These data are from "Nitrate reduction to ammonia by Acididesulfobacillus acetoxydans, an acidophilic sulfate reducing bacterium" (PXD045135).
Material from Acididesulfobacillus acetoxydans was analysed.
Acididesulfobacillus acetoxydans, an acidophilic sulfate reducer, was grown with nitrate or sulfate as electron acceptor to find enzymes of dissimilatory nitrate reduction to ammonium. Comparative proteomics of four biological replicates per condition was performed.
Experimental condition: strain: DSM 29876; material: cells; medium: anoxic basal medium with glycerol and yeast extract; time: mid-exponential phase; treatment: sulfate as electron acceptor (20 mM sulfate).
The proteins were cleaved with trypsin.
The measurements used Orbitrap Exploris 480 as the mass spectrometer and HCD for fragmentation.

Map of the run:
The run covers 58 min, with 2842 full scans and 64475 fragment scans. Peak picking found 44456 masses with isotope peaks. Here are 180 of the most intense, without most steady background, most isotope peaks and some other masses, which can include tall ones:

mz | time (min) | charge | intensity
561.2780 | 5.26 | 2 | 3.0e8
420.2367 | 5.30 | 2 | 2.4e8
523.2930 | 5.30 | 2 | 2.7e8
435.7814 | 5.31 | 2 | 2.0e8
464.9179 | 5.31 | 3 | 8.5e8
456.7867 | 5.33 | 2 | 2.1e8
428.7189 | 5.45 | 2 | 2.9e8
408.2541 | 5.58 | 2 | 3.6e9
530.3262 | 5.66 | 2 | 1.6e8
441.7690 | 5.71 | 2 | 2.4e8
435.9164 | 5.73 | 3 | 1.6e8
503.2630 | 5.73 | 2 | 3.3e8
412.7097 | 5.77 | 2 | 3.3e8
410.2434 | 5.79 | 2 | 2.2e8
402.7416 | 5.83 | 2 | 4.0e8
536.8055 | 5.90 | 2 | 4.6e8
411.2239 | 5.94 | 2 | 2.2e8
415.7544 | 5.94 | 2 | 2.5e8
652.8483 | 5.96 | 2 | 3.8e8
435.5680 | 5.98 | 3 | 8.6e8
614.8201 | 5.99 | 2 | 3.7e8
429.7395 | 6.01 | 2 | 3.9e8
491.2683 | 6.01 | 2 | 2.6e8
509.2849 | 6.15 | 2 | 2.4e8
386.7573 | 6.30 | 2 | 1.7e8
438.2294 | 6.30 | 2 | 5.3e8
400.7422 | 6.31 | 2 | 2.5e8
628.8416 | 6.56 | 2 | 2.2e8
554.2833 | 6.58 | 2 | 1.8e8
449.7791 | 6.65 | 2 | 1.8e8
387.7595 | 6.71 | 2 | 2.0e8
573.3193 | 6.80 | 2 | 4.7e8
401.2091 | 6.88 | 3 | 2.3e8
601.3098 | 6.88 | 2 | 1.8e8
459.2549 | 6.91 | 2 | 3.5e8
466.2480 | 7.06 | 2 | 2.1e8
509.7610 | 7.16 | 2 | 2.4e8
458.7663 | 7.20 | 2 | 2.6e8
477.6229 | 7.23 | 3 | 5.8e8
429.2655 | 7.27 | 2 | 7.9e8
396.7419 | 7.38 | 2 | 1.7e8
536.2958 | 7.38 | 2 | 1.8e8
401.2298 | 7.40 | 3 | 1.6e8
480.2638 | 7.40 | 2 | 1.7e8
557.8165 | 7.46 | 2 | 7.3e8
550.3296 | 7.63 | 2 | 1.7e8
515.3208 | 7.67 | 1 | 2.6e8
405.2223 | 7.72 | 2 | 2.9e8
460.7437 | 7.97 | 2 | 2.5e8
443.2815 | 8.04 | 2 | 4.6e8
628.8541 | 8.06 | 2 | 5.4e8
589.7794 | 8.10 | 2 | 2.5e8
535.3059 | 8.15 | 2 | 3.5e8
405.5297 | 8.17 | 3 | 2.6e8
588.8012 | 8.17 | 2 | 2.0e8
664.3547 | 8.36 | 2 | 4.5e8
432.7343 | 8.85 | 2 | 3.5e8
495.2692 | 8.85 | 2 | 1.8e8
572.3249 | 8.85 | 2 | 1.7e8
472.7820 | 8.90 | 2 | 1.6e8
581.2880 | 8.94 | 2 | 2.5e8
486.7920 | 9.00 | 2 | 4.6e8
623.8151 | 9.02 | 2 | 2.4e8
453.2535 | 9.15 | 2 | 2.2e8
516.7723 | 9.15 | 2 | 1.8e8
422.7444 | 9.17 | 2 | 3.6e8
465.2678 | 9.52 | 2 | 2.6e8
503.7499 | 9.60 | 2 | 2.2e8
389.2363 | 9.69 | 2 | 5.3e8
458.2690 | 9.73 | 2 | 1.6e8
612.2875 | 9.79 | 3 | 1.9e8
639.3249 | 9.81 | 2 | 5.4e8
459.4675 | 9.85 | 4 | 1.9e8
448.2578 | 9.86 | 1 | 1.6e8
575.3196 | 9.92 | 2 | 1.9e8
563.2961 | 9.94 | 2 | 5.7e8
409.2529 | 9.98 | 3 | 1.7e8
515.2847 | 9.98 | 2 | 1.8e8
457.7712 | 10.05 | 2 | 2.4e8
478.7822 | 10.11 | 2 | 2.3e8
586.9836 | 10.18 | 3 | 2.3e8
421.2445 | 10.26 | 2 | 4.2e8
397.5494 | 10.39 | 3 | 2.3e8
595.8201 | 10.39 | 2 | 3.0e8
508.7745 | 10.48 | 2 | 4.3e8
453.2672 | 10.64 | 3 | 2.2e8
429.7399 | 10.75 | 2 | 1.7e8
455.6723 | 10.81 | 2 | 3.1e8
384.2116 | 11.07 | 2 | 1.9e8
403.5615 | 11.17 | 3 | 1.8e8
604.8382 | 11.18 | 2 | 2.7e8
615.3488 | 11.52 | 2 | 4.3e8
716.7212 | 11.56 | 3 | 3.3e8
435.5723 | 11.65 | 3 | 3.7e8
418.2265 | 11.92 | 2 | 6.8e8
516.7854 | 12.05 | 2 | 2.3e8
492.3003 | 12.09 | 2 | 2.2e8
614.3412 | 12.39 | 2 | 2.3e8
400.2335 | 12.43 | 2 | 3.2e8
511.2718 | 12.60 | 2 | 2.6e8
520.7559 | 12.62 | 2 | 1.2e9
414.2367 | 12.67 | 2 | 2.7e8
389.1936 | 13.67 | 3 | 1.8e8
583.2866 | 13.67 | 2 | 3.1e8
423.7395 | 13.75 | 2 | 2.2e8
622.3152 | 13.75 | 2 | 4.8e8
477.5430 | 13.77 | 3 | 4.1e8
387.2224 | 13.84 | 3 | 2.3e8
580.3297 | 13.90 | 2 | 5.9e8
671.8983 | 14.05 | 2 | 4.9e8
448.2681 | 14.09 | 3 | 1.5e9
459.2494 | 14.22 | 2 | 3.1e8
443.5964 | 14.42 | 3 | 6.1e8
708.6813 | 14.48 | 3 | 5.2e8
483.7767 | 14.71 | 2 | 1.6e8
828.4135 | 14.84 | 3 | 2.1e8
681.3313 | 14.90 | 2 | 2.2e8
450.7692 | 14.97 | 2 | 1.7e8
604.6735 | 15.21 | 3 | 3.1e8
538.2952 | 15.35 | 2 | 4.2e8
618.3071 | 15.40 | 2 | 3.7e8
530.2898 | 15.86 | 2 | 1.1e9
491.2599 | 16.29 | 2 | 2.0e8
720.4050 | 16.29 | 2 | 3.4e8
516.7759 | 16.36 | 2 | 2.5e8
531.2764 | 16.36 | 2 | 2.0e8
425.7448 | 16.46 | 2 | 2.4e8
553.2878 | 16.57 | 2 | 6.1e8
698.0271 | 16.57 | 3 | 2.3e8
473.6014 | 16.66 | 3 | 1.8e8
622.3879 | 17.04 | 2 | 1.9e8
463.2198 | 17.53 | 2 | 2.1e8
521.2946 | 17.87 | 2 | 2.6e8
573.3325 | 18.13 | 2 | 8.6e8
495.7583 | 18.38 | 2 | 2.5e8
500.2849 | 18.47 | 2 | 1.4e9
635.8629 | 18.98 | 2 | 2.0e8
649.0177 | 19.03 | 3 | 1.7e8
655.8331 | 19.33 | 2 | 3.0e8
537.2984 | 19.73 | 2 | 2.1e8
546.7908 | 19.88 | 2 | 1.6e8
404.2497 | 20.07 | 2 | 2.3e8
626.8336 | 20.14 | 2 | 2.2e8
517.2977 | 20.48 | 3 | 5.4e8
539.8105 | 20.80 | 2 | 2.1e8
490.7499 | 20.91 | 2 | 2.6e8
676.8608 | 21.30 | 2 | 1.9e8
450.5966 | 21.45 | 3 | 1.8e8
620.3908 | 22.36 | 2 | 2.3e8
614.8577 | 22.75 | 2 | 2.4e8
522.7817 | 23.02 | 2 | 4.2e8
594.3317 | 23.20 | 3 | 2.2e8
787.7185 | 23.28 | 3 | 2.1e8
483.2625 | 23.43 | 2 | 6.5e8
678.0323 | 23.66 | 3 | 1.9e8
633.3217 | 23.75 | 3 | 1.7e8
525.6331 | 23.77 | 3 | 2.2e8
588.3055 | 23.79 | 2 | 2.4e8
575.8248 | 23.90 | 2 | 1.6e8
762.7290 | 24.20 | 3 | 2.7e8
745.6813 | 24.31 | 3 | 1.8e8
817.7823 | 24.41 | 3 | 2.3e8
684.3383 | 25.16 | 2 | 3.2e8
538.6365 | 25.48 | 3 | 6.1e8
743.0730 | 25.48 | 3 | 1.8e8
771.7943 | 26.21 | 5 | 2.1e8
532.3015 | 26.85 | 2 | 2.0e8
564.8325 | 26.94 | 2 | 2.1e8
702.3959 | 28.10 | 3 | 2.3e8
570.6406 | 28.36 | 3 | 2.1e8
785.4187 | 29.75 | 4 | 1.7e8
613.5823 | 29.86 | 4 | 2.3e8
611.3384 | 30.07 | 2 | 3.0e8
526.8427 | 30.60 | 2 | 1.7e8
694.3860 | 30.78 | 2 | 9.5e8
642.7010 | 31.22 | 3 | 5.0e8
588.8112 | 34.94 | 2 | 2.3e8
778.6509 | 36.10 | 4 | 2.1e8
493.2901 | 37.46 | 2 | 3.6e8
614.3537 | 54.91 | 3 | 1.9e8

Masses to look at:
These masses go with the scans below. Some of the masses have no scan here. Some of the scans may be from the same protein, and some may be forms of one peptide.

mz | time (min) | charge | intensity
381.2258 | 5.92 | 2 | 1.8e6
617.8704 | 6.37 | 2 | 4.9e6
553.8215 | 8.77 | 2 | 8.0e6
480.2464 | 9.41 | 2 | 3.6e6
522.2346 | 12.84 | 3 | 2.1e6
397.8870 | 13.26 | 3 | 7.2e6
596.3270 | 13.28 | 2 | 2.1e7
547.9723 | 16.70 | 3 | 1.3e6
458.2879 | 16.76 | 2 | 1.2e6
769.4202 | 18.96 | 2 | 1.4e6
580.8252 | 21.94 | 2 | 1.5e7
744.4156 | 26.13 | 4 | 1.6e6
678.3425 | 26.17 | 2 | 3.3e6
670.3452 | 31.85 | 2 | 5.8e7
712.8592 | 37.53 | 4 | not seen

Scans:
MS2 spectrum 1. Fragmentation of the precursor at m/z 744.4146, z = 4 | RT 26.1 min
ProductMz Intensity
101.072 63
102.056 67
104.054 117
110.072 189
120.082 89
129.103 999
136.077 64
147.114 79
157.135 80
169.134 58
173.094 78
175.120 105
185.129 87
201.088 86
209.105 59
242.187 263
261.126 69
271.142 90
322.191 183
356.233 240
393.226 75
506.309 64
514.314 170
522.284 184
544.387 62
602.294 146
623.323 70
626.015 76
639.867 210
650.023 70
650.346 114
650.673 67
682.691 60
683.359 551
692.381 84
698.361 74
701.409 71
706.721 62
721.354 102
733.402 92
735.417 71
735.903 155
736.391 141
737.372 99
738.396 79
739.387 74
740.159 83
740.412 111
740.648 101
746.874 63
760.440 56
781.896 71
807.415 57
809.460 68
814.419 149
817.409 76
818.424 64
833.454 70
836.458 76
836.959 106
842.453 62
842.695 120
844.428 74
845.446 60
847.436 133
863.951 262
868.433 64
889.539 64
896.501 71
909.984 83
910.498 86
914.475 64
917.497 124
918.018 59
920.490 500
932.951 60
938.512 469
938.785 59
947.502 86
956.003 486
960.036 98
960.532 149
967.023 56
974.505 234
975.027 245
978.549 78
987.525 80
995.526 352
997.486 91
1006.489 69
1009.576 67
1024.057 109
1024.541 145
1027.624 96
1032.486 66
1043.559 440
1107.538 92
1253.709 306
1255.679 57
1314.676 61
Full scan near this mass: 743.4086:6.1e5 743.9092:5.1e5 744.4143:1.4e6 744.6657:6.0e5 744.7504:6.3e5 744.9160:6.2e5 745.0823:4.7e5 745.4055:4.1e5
Putative peptide: KGLNGKIGGTLDVLMQSVEILQEEVFR as its M+1 isotope (prob. 45%)
Marked peaks:
| m/z | ion |
|---|---|
| 920.490 | y7 |
| 1253.709 | b13 |
| 356.233 | b7^2 |
| 322.191 | y2 |
| 1024.541 | y17^2 |
| 104.054 | imm M |
| 740.412 | b15-H2O^2 |
| 175.120 | y1 |
| 120.082 | imm F |
| 910.498 | y15^2 |
| 102.056 | imm E |
| 101.072 | imm Q |
| 807.415 | y6 |

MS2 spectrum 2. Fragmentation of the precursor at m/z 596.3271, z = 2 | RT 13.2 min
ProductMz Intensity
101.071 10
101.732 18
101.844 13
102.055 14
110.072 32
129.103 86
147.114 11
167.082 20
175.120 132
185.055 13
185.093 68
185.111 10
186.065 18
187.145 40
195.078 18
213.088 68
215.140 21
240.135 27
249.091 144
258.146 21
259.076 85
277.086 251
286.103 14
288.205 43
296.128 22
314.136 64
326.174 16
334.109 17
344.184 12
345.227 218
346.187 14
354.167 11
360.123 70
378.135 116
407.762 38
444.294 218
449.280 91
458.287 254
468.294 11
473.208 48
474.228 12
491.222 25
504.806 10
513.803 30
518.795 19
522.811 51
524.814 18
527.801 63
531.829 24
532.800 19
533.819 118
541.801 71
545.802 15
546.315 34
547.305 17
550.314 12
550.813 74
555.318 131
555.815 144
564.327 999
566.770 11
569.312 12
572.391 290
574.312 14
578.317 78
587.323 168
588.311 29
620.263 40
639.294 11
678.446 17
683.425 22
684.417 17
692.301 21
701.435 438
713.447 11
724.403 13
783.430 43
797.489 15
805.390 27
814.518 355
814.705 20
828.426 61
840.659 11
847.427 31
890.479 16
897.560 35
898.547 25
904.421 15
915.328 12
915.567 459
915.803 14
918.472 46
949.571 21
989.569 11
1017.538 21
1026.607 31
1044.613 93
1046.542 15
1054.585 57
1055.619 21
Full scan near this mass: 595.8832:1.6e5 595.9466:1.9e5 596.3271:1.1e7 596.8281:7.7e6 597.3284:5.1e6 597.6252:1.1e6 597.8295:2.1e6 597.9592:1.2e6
Putative peptide: M(+15.99)ETLEKVGLR (prob. 99%)
Marked peaks:
| m/z | ion |
|---|---|
| 564.327 | precursor-CH4SO^2 |
| 915.567 | y8 |
| 701.435 | y6 |
| 814.518 | y7 |
| 572.391 | y5 |
| 458.287 | y8^2 |
| 277.086 | b2 |
| 345.227 | y3 |
| 444.294 | y4 |
| 587.323 | precursor-H2O^2 |
| 249.091 | a2 |
| 175.120 | y1 |
| 378.135 | b3 |
| 1044.613 | y9 |
| 449.280 | y8-H2O^2 |
| 259.076 | b2-H2O |
| 360.123 | b3-H2O |
| 213.088 | b2-CH4SO |
| 314.136 | b3-CH4SO |
| 522.811 | y9^2 |
| 473.208 | b4-H2O |
| 783.430 | b7-CH4SO |
| 288.205 | y2 |
| 187.145 | int(TL-CO) |
| 620.263 | b5 |
| 407.762 | y7^2 |
| 897.560 | y8-H2O |
| 847.427 | b7 |
| 1026.607 | y9-H2O |
| 513.803 | y9-H2O^2 |
| 240.135 | int(EK-H2O) |
| 491.222 | b4 |
| 898.547 | y8-NH3 |
| 683.425 | y6-H2O |
| 215.140 | int(TL) |
| 1017.538 | b9 |
| 258.146 | int(EK) |
| 326.174 | int(ETL-H2O) |
| 797.489 | y7-NH3 |
| 102.055 | imm E |
| 344.184 | int(ETL) |

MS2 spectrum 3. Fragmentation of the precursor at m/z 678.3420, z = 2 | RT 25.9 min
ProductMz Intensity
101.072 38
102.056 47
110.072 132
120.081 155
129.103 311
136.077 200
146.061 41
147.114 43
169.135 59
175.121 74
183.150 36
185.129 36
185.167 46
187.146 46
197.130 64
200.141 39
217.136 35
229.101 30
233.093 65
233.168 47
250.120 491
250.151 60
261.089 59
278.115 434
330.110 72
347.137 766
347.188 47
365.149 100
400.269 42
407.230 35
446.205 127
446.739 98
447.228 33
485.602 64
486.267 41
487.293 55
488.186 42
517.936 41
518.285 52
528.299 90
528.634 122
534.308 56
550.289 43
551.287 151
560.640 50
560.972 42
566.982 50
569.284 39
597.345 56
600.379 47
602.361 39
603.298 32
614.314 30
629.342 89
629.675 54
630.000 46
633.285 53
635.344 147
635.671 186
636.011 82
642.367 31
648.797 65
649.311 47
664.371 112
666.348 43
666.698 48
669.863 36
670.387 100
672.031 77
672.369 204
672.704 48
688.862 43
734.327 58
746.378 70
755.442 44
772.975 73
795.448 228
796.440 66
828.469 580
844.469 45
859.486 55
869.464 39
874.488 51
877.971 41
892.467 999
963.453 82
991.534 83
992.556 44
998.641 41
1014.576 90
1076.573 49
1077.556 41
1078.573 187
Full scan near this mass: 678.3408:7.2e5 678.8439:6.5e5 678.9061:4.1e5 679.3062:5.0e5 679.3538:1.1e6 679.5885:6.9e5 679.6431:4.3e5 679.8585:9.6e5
Putative peptide: NYSVPMIGSM(+15.99)IK (prob. 99%)
Marked peaks:
| m/z | ion |
|---|---|
| 892.467 | y8 |
| 347.137 | b3-H2O |
| 828.469 | y8-CH4SO |
| 250.120 | a2 |
| 278.115 | b2 |
| 129.103 | y1-H2O |
| 136.077 | imm Y |
| 1078.573 | y10 |
| 551.287 | y5 |
| 446.205 | b4-H2O |
| 664.371 | y6 |
| 365.149 | b3 |
| 446.739 | y8^2 |
| 1014.576 | y10-CH4SO |
| 991.534 | y9 |
| 197.130 | int(VP) |
| 261.089 | b2-NH3 |
| 169.135 | int(VP-CO) |
| 487.293 | y5-CH4SO |
| 600.379 | y6-CH4SO |
| 147.114 | y1 |
| 407.230 | y3 |
| 447.228 | int(YSVP) |
| 229.101 | int(PM) |

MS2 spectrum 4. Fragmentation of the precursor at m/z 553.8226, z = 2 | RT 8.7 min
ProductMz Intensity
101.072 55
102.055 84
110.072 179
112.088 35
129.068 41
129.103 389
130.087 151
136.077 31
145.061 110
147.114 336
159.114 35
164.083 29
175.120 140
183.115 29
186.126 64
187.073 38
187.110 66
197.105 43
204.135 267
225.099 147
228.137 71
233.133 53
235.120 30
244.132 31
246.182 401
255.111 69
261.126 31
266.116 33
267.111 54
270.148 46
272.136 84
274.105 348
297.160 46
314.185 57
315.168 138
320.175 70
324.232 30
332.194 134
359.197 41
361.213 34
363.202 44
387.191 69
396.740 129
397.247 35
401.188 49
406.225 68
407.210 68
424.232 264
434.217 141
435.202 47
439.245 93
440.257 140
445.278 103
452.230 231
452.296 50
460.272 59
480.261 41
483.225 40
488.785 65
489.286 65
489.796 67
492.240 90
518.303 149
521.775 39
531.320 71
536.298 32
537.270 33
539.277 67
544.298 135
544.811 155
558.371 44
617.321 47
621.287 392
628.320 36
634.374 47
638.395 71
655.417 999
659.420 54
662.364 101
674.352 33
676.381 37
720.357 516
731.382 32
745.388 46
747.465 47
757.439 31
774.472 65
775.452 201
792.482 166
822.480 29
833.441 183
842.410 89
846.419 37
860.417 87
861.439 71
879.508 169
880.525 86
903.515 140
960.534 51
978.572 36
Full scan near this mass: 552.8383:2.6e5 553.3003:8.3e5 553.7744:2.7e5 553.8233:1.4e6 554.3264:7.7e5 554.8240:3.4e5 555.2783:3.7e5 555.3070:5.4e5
Putative peptide: AGVSHPLLQGK (prob. 99%)
Marked peaks:
| m/z | ion |
|---|---|
| 655.417 | y6 |
| 129.103 | y1-H2O |
| 147.114 | y1 |
| 204.135 | y2 |
| 424.232 | a5 |
| 452.230 | b5 |
| 775.452 | b8 |
| 110.072 | imm H |
| 879.508 | y8 |
| 792.482 | y7 |
| 544.811 | precursor-H2O^2 |
| 130.087 | y1-NH3 |
| 518.303 | y10^2 |
| 225.099 | int(SH) |
| 434.217 | b5-H2O |
| 440.257 | y8^2 |
| 903.515 | b9 |
| 315.168 | b4 |
| 332.194 | y3 |
| 396.740 | y7^2 |
| 445.278 | y4 |
| 662.364 | b7 |
| 228.137 | b3 |
| 638.395 | y6-NH3 |
| 489.796 | y9^2 |
| 187.110 | y2-NH3 |
| 186.126 | y2-H2O |
| 314.185 | y3-H2O |
| 101.072 | a2 |
| 960.534 | b10 |
| 634.374 | a7 |
| 297.160 | b4-H2O |
| 558.371 | y5 |
| 197.105 | int(SH-CO) |
| 129.068 | b2 |
| 978.572 | y9 |
| 244.132 | int(GVS) |
| 757.439 | b8-H2O |
| 235.120 | int(HP) |
| 324.232 | int(PLL) |
Likely interfering peptide: SGEIVEETSR, charge 2, m/z 553.78; its peaks: b2 145.061, y1 175.120, b3 274.105, y3 363.202, b4 387.191, y4 492.240, y5 621.287, y6 720.357, y7 833.441

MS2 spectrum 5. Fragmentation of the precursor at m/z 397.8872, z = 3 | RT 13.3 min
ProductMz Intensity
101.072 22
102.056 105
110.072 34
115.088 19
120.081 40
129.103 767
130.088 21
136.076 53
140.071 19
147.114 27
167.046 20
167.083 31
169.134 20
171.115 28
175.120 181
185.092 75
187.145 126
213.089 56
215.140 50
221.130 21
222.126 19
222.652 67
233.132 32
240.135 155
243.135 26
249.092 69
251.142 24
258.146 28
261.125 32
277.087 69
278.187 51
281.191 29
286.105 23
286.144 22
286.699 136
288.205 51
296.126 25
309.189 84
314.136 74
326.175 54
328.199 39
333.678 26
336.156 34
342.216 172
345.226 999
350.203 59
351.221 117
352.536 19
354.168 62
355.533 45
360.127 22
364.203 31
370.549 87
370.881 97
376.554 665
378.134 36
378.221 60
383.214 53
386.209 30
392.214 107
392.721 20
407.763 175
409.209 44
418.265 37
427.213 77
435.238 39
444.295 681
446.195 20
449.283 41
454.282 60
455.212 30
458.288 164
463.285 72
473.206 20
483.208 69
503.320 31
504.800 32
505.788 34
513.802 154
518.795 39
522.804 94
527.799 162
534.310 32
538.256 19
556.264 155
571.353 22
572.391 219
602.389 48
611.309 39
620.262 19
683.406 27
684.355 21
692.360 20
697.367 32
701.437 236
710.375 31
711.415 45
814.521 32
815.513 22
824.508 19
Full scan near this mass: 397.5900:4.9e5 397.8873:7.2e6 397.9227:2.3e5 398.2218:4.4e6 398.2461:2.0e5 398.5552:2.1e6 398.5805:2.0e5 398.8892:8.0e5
The same neutral mass as scan 2, in a different charge state and at about the same time. Shared peaks include scan 2's y3, y4, y5, y6, y7, y7^2, y8^2 and y9^2.
Putative peptide: M(+15.99)ETLEKVGLR (prob. 99%)
Marked peaks:
| m/z | ion |
|---|---|
| 345.226 | y3 |
| 444.295 | y4 |
| 376.554 | precursor-CH4SO^3 |
| 701.437 | y6 |
| 572.391 | y5 |
| 175.120 | y1 |
| 407.763 | y7^2 |
| 342.216 | y6-H2O^2 |
| 458.288 | y8^2 |
| 556.264 | b5-CH4SO |
| 240.135 | int(EK-H2O) |
| 513.802 | y9-H2O^2 |
| 286.699 | y5^2 |
| 187.145 | int(TL-CO) |
| 351.221 | y6^2 |
| 392.214 | precursor-NH3^3 |
| 102.056 | imm E |
| 522.804 | y9^2 |
| 314.136 | b3-CH4SO |
| 277.087 | b2 |
| 249.092 | a2 |
| 222.652 | y4^2 |
| 213.089 | b2-CH4SO |
| 288.205 | y2 |
| 278.187 | y5-NH3^2 |
| 215.140 | int(TL) |
| 449.283 | y8-H2O^2 |
| 328.199 | y3-NH3 |
| 378.134 | b3 |
| 814.521 | y7 |
| 258.146 | int(EK) |
| 171.115 | int(GL) |
| 243.135 | int(LE) |
| 360.127 | b3-H2O |
| 684.355 | b6-CH4SO |
| 473.206 | b4-H2O |
| 620.262 | b5 |

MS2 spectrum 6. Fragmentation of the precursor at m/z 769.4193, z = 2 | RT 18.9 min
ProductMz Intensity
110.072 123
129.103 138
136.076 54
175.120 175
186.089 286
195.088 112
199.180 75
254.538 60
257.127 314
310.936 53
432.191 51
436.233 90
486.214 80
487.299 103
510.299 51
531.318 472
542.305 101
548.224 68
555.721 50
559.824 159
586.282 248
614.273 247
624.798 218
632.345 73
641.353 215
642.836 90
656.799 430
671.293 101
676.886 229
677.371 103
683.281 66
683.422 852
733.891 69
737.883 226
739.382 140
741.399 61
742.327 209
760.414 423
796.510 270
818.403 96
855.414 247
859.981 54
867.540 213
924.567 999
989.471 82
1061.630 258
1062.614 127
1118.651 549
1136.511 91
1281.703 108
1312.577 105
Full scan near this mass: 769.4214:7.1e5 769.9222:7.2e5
Putative peptide: ANAYGHGALPVAGALR (prob. 99%)
Marked peaks:
| m/z | ion |
|---|---|
| 924.567 | y10 |
| 683.422 | y7 |
| 1118.651 | y12 |
| 531.318 | y11^2 |
| 760.414 | precursor-H2O^2 |
| 257.127 | b3 |
| 186.089 | b2 |
| 796.510 | y8 |
| 1061.630 | y11 |
| 855.414 | b9 |
| 614.273 | b6 |
| 676.886 | y14^2 |
| 641.353 | y13^2 |
| 867.540 | y9 |
| 742.327 | b8 |
| 175.120 | y1 |
| 559.824 | y12^2 |
| 110.072 | imm H |
| 195.088 | int(GH) |
| 1281.703 | y13 |
| 487.299 | y5 |
| 671.293 | b7 |
| 733.891 | y15^2 |
| 136.076 | imm Y |

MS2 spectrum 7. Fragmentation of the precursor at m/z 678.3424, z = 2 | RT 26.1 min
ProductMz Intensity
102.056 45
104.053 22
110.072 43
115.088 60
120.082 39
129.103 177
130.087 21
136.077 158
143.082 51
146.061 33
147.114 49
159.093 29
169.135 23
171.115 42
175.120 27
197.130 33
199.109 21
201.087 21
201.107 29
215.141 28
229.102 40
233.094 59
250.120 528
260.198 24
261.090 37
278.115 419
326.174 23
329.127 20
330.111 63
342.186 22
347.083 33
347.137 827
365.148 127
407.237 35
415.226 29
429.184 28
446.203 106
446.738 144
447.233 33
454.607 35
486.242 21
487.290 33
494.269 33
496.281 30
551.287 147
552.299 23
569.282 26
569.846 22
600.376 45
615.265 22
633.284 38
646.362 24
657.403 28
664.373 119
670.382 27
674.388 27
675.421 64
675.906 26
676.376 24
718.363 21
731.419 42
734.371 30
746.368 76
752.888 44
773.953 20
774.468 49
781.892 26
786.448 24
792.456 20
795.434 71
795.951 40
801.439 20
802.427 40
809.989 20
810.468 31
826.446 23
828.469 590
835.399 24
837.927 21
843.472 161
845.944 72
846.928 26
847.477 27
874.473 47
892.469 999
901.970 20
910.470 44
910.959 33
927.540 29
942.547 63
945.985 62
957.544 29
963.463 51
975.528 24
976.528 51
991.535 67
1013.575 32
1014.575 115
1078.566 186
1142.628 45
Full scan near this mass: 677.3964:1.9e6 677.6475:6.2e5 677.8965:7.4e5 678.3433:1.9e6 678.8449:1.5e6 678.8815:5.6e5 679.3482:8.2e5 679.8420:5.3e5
The same precursor as scan 3 and at about the same time. The peaks in common include scan 3's y1, y3, y5, y6, y8, y8^2, y9 and y10.
Putative peptide: NYSVPMIGSM(+15.99)IK (prob. 99%)
Marked peaks:
| m/z | ion |
|---|---|
| 892.469 | y8 |
| 347.137 | b3-H2O |
| 828.469 | y8-CH4SO |
| 250.120 | a2 |
| 278.115 | b2 |
| 1078.566 | y10 |
| 129.103 | y1-H2O |
| 136.077 | imm Y |
| 551.287 | y5 |
| 446.738 | y8^2 |
| 365.148 | b3 |
| 664.373 | y6 |
| 1014.575 | y10-CH4SO |
| 446.203 | b4-H2O |
| 991.535 | y9 |
| 147.114 | y1 |
| 600.376 | y6-CH4SO |
| 731.419 | y7-CH4SO |
| 171.115 | int(IG) |
| 229.102 | int(PM) |
| 261.090 | b2-NH3 |
| 407.237 | y3 |
| 494.269 | y4 |
| 487.290 | y5-CH4SO |
| 197.130 | int(VP) |
| 201.107 | int(PM-CO) |
| 927.540 | y9-CH4SO |
| 646.362 | y6-H2O |
| 260.198 | y2 |
| 169.135 | int(VP-CO) |
| 342.186 | int(PMI) |
| 104.053 | imm M |
| 130.087 | y1-NH3 |
| 486.242 | int(PMIGS) |

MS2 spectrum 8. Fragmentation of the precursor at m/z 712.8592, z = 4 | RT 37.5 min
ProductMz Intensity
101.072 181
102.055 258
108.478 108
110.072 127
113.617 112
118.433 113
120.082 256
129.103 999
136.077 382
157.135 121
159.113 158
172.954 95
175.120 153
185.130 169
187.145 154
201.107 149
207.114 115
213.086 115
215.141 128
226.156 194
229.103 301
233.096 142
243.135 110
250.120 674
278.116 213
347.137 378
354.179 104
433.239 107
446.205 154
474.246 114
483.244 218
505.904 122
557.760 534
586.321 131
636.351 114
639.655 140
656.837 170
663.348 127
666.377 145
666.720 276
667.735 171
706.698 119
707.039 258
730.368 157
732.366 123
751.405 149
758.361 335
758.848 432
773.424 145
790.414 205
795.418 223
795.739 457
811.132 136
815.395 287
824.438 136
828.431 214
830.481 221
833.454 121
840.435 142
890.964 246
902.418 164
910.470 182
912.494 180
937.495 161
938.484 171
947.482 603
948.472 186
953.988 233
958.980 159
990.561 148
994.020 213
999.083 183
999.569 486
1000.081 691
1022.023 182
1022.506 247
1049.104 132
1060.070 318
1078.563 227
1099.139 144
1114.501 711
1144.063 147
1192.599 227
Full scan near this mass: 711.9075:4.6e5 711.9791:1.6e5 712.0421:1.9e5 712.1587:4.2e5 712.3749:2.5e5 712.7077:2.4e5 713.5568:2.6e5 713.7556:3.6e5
Putative peptide: NYSVPMIGSMIKAIEVPDEDEEKPR as its M+1 isotope (prob. 90%)
Marked peaks:
| m/z | ion |
|---|---|
| 1114.501 | y9 |
| 250.120 | a2 |
| 557.760 | y9^2 |
| 136.077 | imm Y |
| 347.137 | b3-H2O |
| 102.055 | imm E |
| 1078.563 | y19^2 |
| 1192.599 | y21^2 |
| 795.418 | y21^3 |
| 828.431 | y22^3 |
| 278.116 | b2 |
| 1022.023 | y18^2 |
| 902.418 | y7 |
| 446.205 | b4-H2O |
| 175.120 | y1 |
| 1144.063 | y20^2 |

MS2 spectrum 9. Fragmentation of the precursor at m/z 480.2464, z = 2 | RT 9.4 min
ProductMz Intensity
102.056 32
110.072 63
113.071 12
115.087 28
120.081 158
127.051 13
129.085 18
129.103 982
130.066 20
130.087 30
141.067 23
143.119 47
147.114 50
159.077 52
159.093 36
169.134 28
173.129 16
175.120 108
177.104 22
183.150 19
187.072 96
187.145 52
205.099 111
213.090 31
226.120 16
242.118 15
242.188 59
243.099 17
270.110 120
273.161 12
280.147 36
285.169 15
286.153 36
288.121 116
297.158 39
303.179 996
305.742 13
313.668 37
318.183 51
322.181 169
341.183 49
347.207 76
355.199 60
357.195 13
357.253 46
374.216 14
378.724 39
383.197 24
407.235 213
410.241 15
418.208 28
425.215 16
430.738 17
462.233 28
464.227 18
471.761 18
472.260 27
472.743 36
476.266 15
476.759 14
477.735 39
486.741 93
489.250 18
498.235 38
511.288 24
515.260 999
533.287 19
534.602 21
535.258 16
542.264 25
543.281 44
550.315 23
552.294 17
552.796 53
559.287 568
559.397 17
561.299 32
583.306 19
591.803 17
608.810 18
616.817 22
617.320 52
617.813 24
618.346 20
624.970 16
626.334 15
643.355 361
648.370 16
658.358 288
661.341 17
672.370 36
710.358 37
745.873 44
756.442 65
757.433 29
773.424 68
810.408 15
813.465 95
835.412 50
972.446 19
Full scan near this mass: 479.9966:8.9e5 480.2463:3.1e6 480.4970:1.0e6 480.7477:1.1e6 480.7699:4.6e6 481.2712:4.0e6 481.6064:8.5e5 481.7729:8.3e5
Putative peptide: GETIPDTAR (prob. 99%)
Marked peaks:
| m/z | ion |
|---|---|
| 559.287 | y5 |
| 270.110 | b3-H2O |
| 288.121 | b3 |
| 175.120 | y1 |
| 187.072 | b2 |
| 347.207 | y3 |
| 773.424 | y7 |
| 159.077 | a2 |
| 672.370 | y6 |
| 280.147 | y5^2 |
| 102.056 | imm E |
| 462.233 | y4 |
| 542.264 | y5-NH3 |
| 383.197 | b4-H2O |

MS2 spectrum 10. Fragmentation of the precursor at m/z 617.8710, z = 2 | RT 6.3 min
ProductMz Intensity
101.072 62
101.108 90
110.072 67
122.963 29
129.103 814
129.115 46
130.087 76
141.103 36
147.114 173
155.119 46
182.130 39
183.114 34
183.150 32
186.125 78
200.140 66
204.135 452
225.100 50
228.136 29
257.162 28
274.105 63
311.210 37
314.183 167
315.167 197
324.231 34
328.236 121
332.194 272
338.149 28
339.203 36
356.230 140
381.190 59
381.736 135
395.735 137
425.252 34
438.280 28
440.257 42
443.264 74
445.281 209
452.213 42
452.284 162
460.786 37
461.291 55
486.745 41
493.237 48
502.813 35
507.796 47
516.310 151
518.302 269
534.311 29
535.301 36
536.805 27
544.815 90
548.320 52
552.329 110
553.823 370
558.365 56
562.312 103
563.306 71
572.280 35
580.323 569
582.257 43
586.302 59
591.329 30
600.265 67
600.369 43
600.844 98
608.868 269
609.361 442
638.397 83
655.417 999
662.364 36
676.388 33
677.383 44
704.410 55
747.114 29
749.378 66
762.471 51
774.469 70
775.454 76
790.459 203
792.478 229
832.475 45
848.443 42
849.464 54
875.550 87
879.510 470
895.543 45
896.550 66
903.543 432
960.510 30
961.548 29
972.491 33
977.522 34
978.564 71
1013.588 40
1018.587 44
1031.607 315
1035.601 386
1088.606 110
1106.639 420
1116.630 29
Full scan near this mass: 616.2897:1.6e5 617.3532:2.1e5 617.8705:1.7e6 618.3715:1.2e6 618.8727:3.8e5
Relative to scan 4, the neutral mass is about 128.10 Da heavier. The peaks in common include scan 4's y3, y4, y5, y6, y7, y8, y8^2 and y10^2. Moved by the same mass: scan 4's b2 to 257.162 (b3 here), b3 to 356.230 (b4 here), b4 to 443.264 (b5 here), b5 to 580.323 (b6 here), b7 to 790.459 (b8 here).
Putative peptide: KAGVSHPLLQGK (prob. 99%)
Marked peaks:
| m/z | ion |
|---|---|
| 655.417 | y6 |
| 129.103 | y1-H2O |
| 580.323 | b6 |
| 879.510 | y8 |
| 204.135 | y2 |
| 609.361 | precursor-NH3^2 |
| 903.543 | b9 |
| 1106.639 | y11 |
| 1035.601 | y10 |
| 553.823 | y11^2 |
| 1031.607 | b10 |
| 332.194 | y3 |
| 518.302 | y10^2 |
| 608.868 | precursor-H2O^2 |
| 792.478 | y7 |
| 445.281 | y4 |
| 790.459 | b8 |
| 315.167 | y3-NH3 |
| 147.114 | y1 |
| 314.183 | y3-H2O |
| 516.310 | b10^2 |
| 356.230 | b4 |
| 395.735 | b8^2 |
| 328.236 | a4 |
| 552.329 | a6 |
| 562.312 | b6-H2O |
| 101.108 | a1 |
| 544.815 | b11^2 |
| 875.550 | a9 |
| 638.397 | y6-NH3 |
| 186.125 | y2-H2O |
| 130.087 | y1-NH3 |
| 775.454 | y7-NH3 |
| 443.264 | b5 |
| 110.072 | imm H |
| 200.140 | b2 |
| 101.072 | imm Q |
| 381.190 | int(GVSH) |
| 558.365 | y5 |
| 461.291 | int(HPLL) |
| 762.471 | a8 |
| 225.100 | int(SH) |
| 507.796 | b10-NH3^2 |
| 677.383 | b7 |
| 440.257 | y8^2 |
| 1013.588 | b10-H2O |
| 182.130 | b2-H2O |
| 339.203 | b4-NH3 |
| 324.231 | int(PLL) |
| 183.114 | b2-NH3 |
| 425.252 | b5-H2O |
| 961.548 | y9-NH3 |
| 228.136 | int(AGV) |
| 257.162 | b3 |

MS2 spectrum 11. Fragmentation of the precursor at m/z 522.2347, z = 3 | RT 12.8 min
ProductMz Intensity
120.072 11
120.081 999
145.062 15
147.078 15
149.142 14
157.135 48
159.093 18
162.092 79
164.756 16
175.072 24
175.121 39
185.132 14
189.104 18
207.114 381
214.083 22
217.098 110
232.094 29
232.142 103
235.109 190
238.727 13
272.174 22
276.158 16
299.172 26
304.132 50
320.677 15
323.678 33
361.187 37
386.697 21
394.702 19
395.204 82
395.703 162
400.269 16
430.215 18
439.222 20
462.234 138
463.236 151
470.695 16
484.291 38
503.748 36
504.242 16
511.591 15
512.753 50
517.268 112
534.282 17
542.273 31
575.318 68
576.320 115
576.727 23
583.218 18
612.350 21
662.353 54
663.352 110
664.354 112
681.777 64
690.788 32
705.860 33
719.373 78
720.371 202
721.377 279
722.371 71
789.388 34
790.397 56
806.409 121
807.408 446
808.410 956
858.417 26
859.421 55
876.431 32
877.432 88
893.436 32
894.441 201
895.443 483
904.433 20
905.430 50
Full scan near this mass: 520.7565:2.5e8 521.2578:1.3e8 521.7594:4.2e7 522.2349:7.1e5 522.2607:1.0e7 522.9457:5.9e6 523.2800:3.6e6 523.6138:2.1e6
Putative peptide: AIEVPDEDEEKPR with a calcium ion in place of two protons (+37.947 Da); the site is not settled (prob. 25%)
Marked peaks:
| m/z | ion |
|---|---|
| 681.777 | y11-H2O^2 |
| 157.135 | a2 |
| 175.121 | y1 |
| 690.788 | y11^2 |
| 576.727 | y9^2 |
| 272.174 | y2 |
| 400.269 | y3 |
| 470.695 | y7^2 |
| 320.677 | y5-H2O^2 |
| 185.132 | b2 |

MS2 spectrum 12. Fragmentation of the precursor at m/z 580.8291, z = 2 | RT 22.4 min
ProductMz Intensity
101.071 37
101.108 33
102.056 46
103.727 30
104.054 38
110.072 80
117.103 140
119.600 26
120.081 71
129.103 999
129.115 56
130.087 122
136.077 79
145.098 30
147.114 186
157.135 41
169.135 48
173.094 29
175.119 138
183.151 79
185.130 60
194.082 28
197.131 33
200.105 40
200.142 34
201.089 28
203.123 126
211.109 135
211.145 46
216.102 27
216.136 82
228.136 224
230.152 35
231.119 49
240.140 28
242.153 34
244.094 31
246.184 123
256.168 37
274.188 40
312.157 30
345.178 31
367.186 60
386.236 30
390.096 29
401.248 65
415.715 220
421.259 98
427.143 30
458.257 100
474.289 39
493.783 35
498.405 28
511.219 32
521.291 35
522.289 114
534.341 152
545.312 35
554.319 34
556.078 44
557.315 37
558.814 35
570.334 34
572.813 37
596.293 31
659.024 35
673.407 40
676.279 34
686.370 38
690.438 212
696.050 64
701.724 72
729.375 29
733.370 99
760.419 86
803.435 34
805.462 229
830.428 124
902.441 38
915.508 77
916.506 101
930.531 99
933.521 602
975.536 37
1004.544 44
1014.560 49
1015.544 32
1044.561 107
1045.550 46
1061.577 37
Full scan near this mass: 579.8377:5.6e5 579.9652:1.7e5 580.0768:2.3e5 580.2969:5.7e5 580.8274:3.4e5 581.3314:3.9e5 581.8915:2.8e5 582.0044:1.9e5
Putative peptide: VQQDGVIFVR (prob. 99%)
Marked peaks:
| m/z | ion |
|---|---|
| 933.521 | y8 |
| 805.462 | y7 |
| 228.136 | b2 |
| 690.438 | y6 |
| 534.341 | y4 |
| 175.119 | y1 |
| 211.109 | b2-NH3 |
| 522.289 | y9-H2O^2 |
| 1044.561 | y9-NH3 |
| 916.506 | y8-NH3 |
| 458.257 | y8-H2O^2 |
| 421.259 | y3 |
| 915.508 | y8-H2O |
| 120.081 | imm F |
| 129.115 | imm R |
| 673.407 | y6-NH3 |
| 274.188 | y2 |
| 101.071 | imm Q |
| 1061.577 | y9 |
| 200.142 | a2 |
| 511.219 | b5-NH3 |

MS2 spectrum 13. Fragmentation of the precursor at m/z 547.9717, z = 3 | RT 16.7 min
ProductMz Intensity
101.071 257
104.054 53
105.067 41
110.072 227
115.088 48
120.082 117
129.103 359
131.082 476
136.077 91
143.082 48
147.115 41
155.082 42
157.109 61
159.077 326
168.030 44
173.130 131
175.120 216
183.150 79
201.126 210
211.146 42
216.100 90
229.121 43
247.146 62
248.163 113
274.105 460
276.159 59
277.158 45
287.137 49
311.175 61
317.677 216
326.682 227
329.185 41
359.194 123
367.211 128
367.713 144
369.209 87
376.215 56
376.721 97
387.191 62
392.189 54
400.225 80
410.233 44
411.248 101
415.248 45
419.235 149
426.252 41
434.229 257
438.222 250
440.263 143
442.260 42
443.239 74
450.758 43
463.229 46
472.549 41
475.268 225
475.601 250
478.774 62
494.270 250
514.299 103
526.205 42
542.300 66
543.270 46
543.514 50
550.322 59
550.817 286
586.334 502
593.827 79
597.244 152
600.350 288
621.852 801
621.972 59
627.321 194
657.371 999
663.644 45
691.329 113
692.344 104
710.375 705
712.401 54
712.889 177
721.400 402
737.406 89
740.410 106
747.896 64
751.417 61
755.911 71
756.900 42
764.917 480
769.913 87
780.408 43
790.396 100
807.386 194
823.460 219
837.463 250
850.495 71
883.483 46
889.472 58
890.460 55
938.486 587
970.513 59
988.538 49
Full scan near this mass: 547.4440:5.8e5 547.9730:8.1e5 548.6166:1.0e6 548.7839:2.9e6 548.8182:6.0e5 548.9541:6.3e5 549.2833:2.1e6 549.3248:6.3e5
Putative peptide: LSQAAALSAAAVRQER (prob. 90%)
Marked peaks:
| m/z | ion |
|---|---|
| 657.371 | y13^2 |
| 621.852 | y12^2 |
| 938.486 | b11-NH3 |
| 586.334 | y11^2 |
| 764.917 | y15^2 |
| 721.400 | y14^2 |
| 550.817 | y10^2 |
| 101.071 | imm Q |
| 494.270 | y9^2 |
| 175.120 | y1 |
| 201.126 | b2 |
| 712.889 | y14-NH3^2 |
| 173.130 | a2 |
| 740.410 | y6-H2O |
| 514.299 | a6 |
| 400.225 | b4 |
| 755.911 | y15-H2O^2 |
| 542.300 | b6 |
| 157.109 | y1-H2O |
| 311.175 | b3-H2O |
| 970.513 | y9-NH3 |
| 712.401 | y14-H2O^2 |
| 287.137 | y2-NH3 |
| 883.483 | y8-NH3 |
| 450.758 | y8^2 |
| 329.185 | b3 |
Likely interfering peptide: SADIYLGETK, charge 2, m/z 548.78; its peaks: y1 147.115, b2 159.077, y2 248.163, b3 274.105, b4 387.191, y4 434.229, y6 710.375, y7 823.460

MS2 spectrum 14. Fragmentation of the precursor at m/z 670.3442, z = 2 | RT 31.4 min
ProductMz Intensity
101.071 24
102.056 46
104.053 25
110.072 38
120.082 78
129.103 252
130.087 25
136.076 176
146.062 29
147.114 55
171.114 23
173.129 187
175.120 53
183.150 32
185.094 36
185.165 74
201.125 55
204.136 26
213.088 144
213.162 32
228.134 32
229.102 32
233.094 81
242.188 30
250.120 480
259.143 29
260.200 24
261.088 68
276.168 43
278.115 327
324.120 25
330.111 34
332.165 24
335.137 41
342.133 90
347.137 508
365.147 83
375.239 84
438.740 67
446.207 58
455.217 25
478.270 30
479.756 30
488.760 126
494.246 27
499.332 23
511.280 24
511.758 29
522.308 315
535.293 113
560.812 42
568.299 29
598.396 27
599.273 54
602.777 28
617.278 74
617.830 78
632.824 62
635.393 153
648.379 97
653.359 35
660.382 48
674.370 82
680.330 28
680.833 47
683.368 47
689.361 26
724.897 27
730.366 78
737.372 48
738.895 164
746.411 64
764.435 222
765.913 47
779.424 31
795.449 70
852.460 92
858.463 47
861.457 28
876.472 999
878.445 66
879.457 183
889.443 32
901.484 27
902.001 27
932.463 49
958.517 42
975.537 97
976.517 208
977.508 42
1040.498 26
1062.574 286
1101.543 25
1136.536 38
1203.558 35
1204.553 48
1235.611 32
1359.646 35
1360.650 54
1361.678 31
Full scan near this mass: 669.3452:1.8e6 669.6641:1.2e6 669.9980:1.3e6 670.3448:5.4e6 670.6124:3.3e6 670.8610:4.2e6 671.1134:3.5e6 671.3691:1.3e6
Compared with scan 3, this peptide measures about 16.00 Da lighter. Recurring here: scan 3's b2, b3 and y1. Shifted by that mass, divided by the ion's charge: that scan's y5 to 535.293, y6 to 648.379, y8 to 876.472, y8^2 to 438.740, y9 to 975.537.
Putative peptide: NYSVPMIGSMIK (prob. 99%)
Marked peaks:
| m/z | ion |
|---|---|
| 876.472 | y8 |
| 347.137 | b3-H2O |
| 250.120 | a2 |
| 278.115 | b2 |
| 1062.574 | y10 |
| 129.103 | y1-H2O |
| 136.076 | imm Y |
| 535.293 | y5 |
| 648.379 | y6 |
| 975.537 | y9 |
| 365.147 | b3 |
| 617.278 | int(PMIGSM) |
| 261.088 | b2-NH3 |
| 438.740 | y8^2 |
| 446.207 | b4-H2O |
| 147.114 | y1 |
| 858.463 | y8-H2O |
| 958.517 | y9-NH3 |
| 229.102 | int(PM) |
| 779.424 | y7 |
| 479.756 | y9-NH3^2 |
| 242.188 | y2-H2O |
| 478.270 | y4 |
| 130.087 | y1-NH3 |
| 104.053 | imm M |
| 260.200 | y2 |
| 332.165 | int(SMI) |
| 171.114 | int(IG) |
Likely interfering peptide: VLKSAVANAEHNLELNPDELFVTR, charge 4, m/z 670.61; its peaks: y1 175.120, b2 213.162, y2 276.168, y3 375.239, y4 522.308, b6 598.396, y5 635.393, y6 764.435, y7 879.457, y8 976.517

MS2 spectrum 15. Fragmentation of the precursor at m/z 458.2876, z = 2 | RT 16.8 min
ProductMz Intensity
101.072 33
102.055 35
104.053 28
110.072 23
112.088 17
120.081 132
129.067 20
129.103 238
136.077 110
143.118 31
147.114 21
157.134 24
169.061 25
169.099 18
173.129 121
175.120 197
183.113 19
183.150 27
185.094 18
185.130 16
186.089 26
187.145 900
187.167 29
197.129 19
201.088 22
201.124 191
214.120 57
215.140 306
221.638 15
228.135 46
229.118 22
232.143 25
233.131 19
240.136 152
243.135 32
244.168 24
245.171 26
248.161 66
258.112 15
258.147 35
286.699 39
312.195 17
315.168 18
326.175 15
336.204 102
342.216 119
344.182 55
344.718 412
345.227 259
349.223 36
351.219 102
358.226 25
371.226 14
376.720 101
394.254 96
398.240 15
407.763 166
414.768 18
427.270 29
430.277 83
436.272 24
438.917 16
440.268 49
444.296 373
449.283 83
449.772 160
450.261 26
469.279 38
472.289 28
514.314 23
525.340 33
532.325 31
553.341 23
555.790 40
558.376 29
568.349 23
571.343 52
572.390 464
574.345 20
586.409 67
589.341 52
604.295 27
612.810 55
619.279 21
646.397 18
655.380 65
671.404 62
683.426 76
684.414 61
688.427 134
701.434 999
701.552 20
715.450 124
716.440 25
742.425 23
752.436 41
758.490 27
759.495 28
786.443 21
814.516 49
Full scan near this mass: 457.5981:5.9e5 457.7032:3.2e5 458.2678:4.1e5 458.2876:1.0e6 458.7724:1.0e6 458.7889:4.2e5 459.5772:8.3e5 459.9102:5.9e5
Compared with scan 2, the neutral mass is about 276.08 Da lighter. Recurring here: scan 2's y1, y3, y4, y5, y6, y7 and y7^2. Moved by the same mass: that scan's b4 to 215.140 (b2 here), b5 to 344.182 (b3 here), b7 to 571.343 (b5 here).
Putative peptide: TLEKVGLR (prob. 99%)
Marked peaks:
| m/z | ion |
|---|---|
| 701.434 | y6 |
| 187.145 | a2 |
| 572.390 | y5 |
| 444.296 | y4 |
| 215.140 | b2 |
| 345.227 | y3 |
| 175.120 | y1 |
| 407.763 | y7^2 |
| 449.772 | precursor-NH3^2 |
| 240.136 | int(EK-H2O) |
| 342.216 | y6-H2O^2 |
| 351.219 | y6^2 |
| 449.283 | precursor-H2O^2 |
| 683.426 | y6-H2O |
| 684.414 | y6-NH3 |
| 344.182 | b3 |
| 571.343 | b5 |
| 814.516 | y7 |
| 286.699 | y5^2 |
| 102.055 | imm E |
| 258.147 | int(EK) |
| 243.135 | int(LE) |
| 427.270 | y4-NH3 |
| 553.341 | b5-H2O |
| 197.129 | b2-H2O |
| 112.088 | imm R-NH3 |
| 326.175 | b3-H2O |
| 371.226 | b7^2 |

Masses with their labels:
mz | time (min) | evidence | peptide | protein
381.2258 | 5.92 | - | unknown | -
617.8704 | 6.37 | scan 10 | KAGVSHPLLQGK | Ornithine carbamoyltransferase (A0A8S0WEM8)
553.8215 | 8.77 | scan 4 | AGVSHPLLQGK | Ornithine carbamoyltransferase (A0A8S0WEM8)
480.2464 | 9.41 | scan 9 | GETIPDTAR | Ornithine carbamoyltransferase (A0A8S0WEM8)
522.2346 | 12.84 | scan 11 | AIEVPDEDEEKPR, carrying a calcium ion in place of two protons (+37.947 Da) at an undetermined site (only a guess) | CoB--CoM heterodisulfide reductase 1 iron-sulfur subunit A (A0A8S0W1S7), if the peptide is right
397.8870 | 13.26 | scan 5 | M(+15.99)ETLEKVGLR | Ornithine carbamoyltransferase (A0A8S0WEM8)
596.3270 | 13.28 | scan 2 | M(+15.99)ETLEKVGLR | Ornithine carbamoyltransferase (A0A8S0WEM8)
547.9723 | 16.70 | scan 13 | LSQAAALSAAAVRQER | Alanine racemase (A0A8S0XB27)
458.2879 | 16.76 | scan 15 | TLEKVGLR | Ornithine carbamoyltransferase (A0A8S0WEM8)
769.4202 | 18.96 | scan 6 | ANAYGHGALPVAGALR | Alanine racemase (A0A8S0XB27)
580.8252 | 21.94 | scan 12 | VQQDGVIFVR | CoB--CoM heterodisulfide reductase 1 iron-sulfur subunit A (A0A8S0W1S7)
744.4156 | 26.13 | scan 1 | KGLNGKIGGTLDVLMQSVEILQEEVFR as its M+1 isotope (only a guess) | Patatin/Phospholipase A2-related protein (A0A8S0XCP9), if the peptide is right
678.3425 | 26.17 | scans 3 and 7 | NYSVPMIGSM(+15.99)IK | CoB--CoM heterodisulfide reductase 1 iron-sulfur subunit A (A0A8S0W1S7)
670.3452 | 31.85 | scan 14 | NYSVPMIGSMIK | CoB--CoM heterodisulfide reductase 1 iron-sulfur subunit A (A0A8S0W1S7)
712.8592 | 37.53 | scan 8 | NYSVPMIGSMIKAIEVPDEDEEKPR as its M+1 isotope | CoB--CoM heterodisulfide reductase 1 iron-sulfur subunit A (A0A8S0W1S7)

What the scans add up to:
- Scans 2, 4, 5, 9, 10 and 15: 5 peptides of Ornithine carbamoyltransferase (DEACI_0504, A0A8S0WEM8). These scans cover residues 3-12, 42-53 and 94-102 of its 316 residues.
- Scans 3, 7, 8, 12 and 14: 3 peptides of CoB--CoM heterodisulfide reductase 1 iron-sulfur subunit A (DEACI_0457, A0A8S0W1S7). These scans cover residues 358-367 and 581-605 of its 738 residues. Scan 11 may belong here too.
- Scans 6 and 13: 2 peptides of Alanine racemase (DEACI_1339, A0A8S0XB27). These scans cover residues 37-52 and 105-120 of its 371 residues.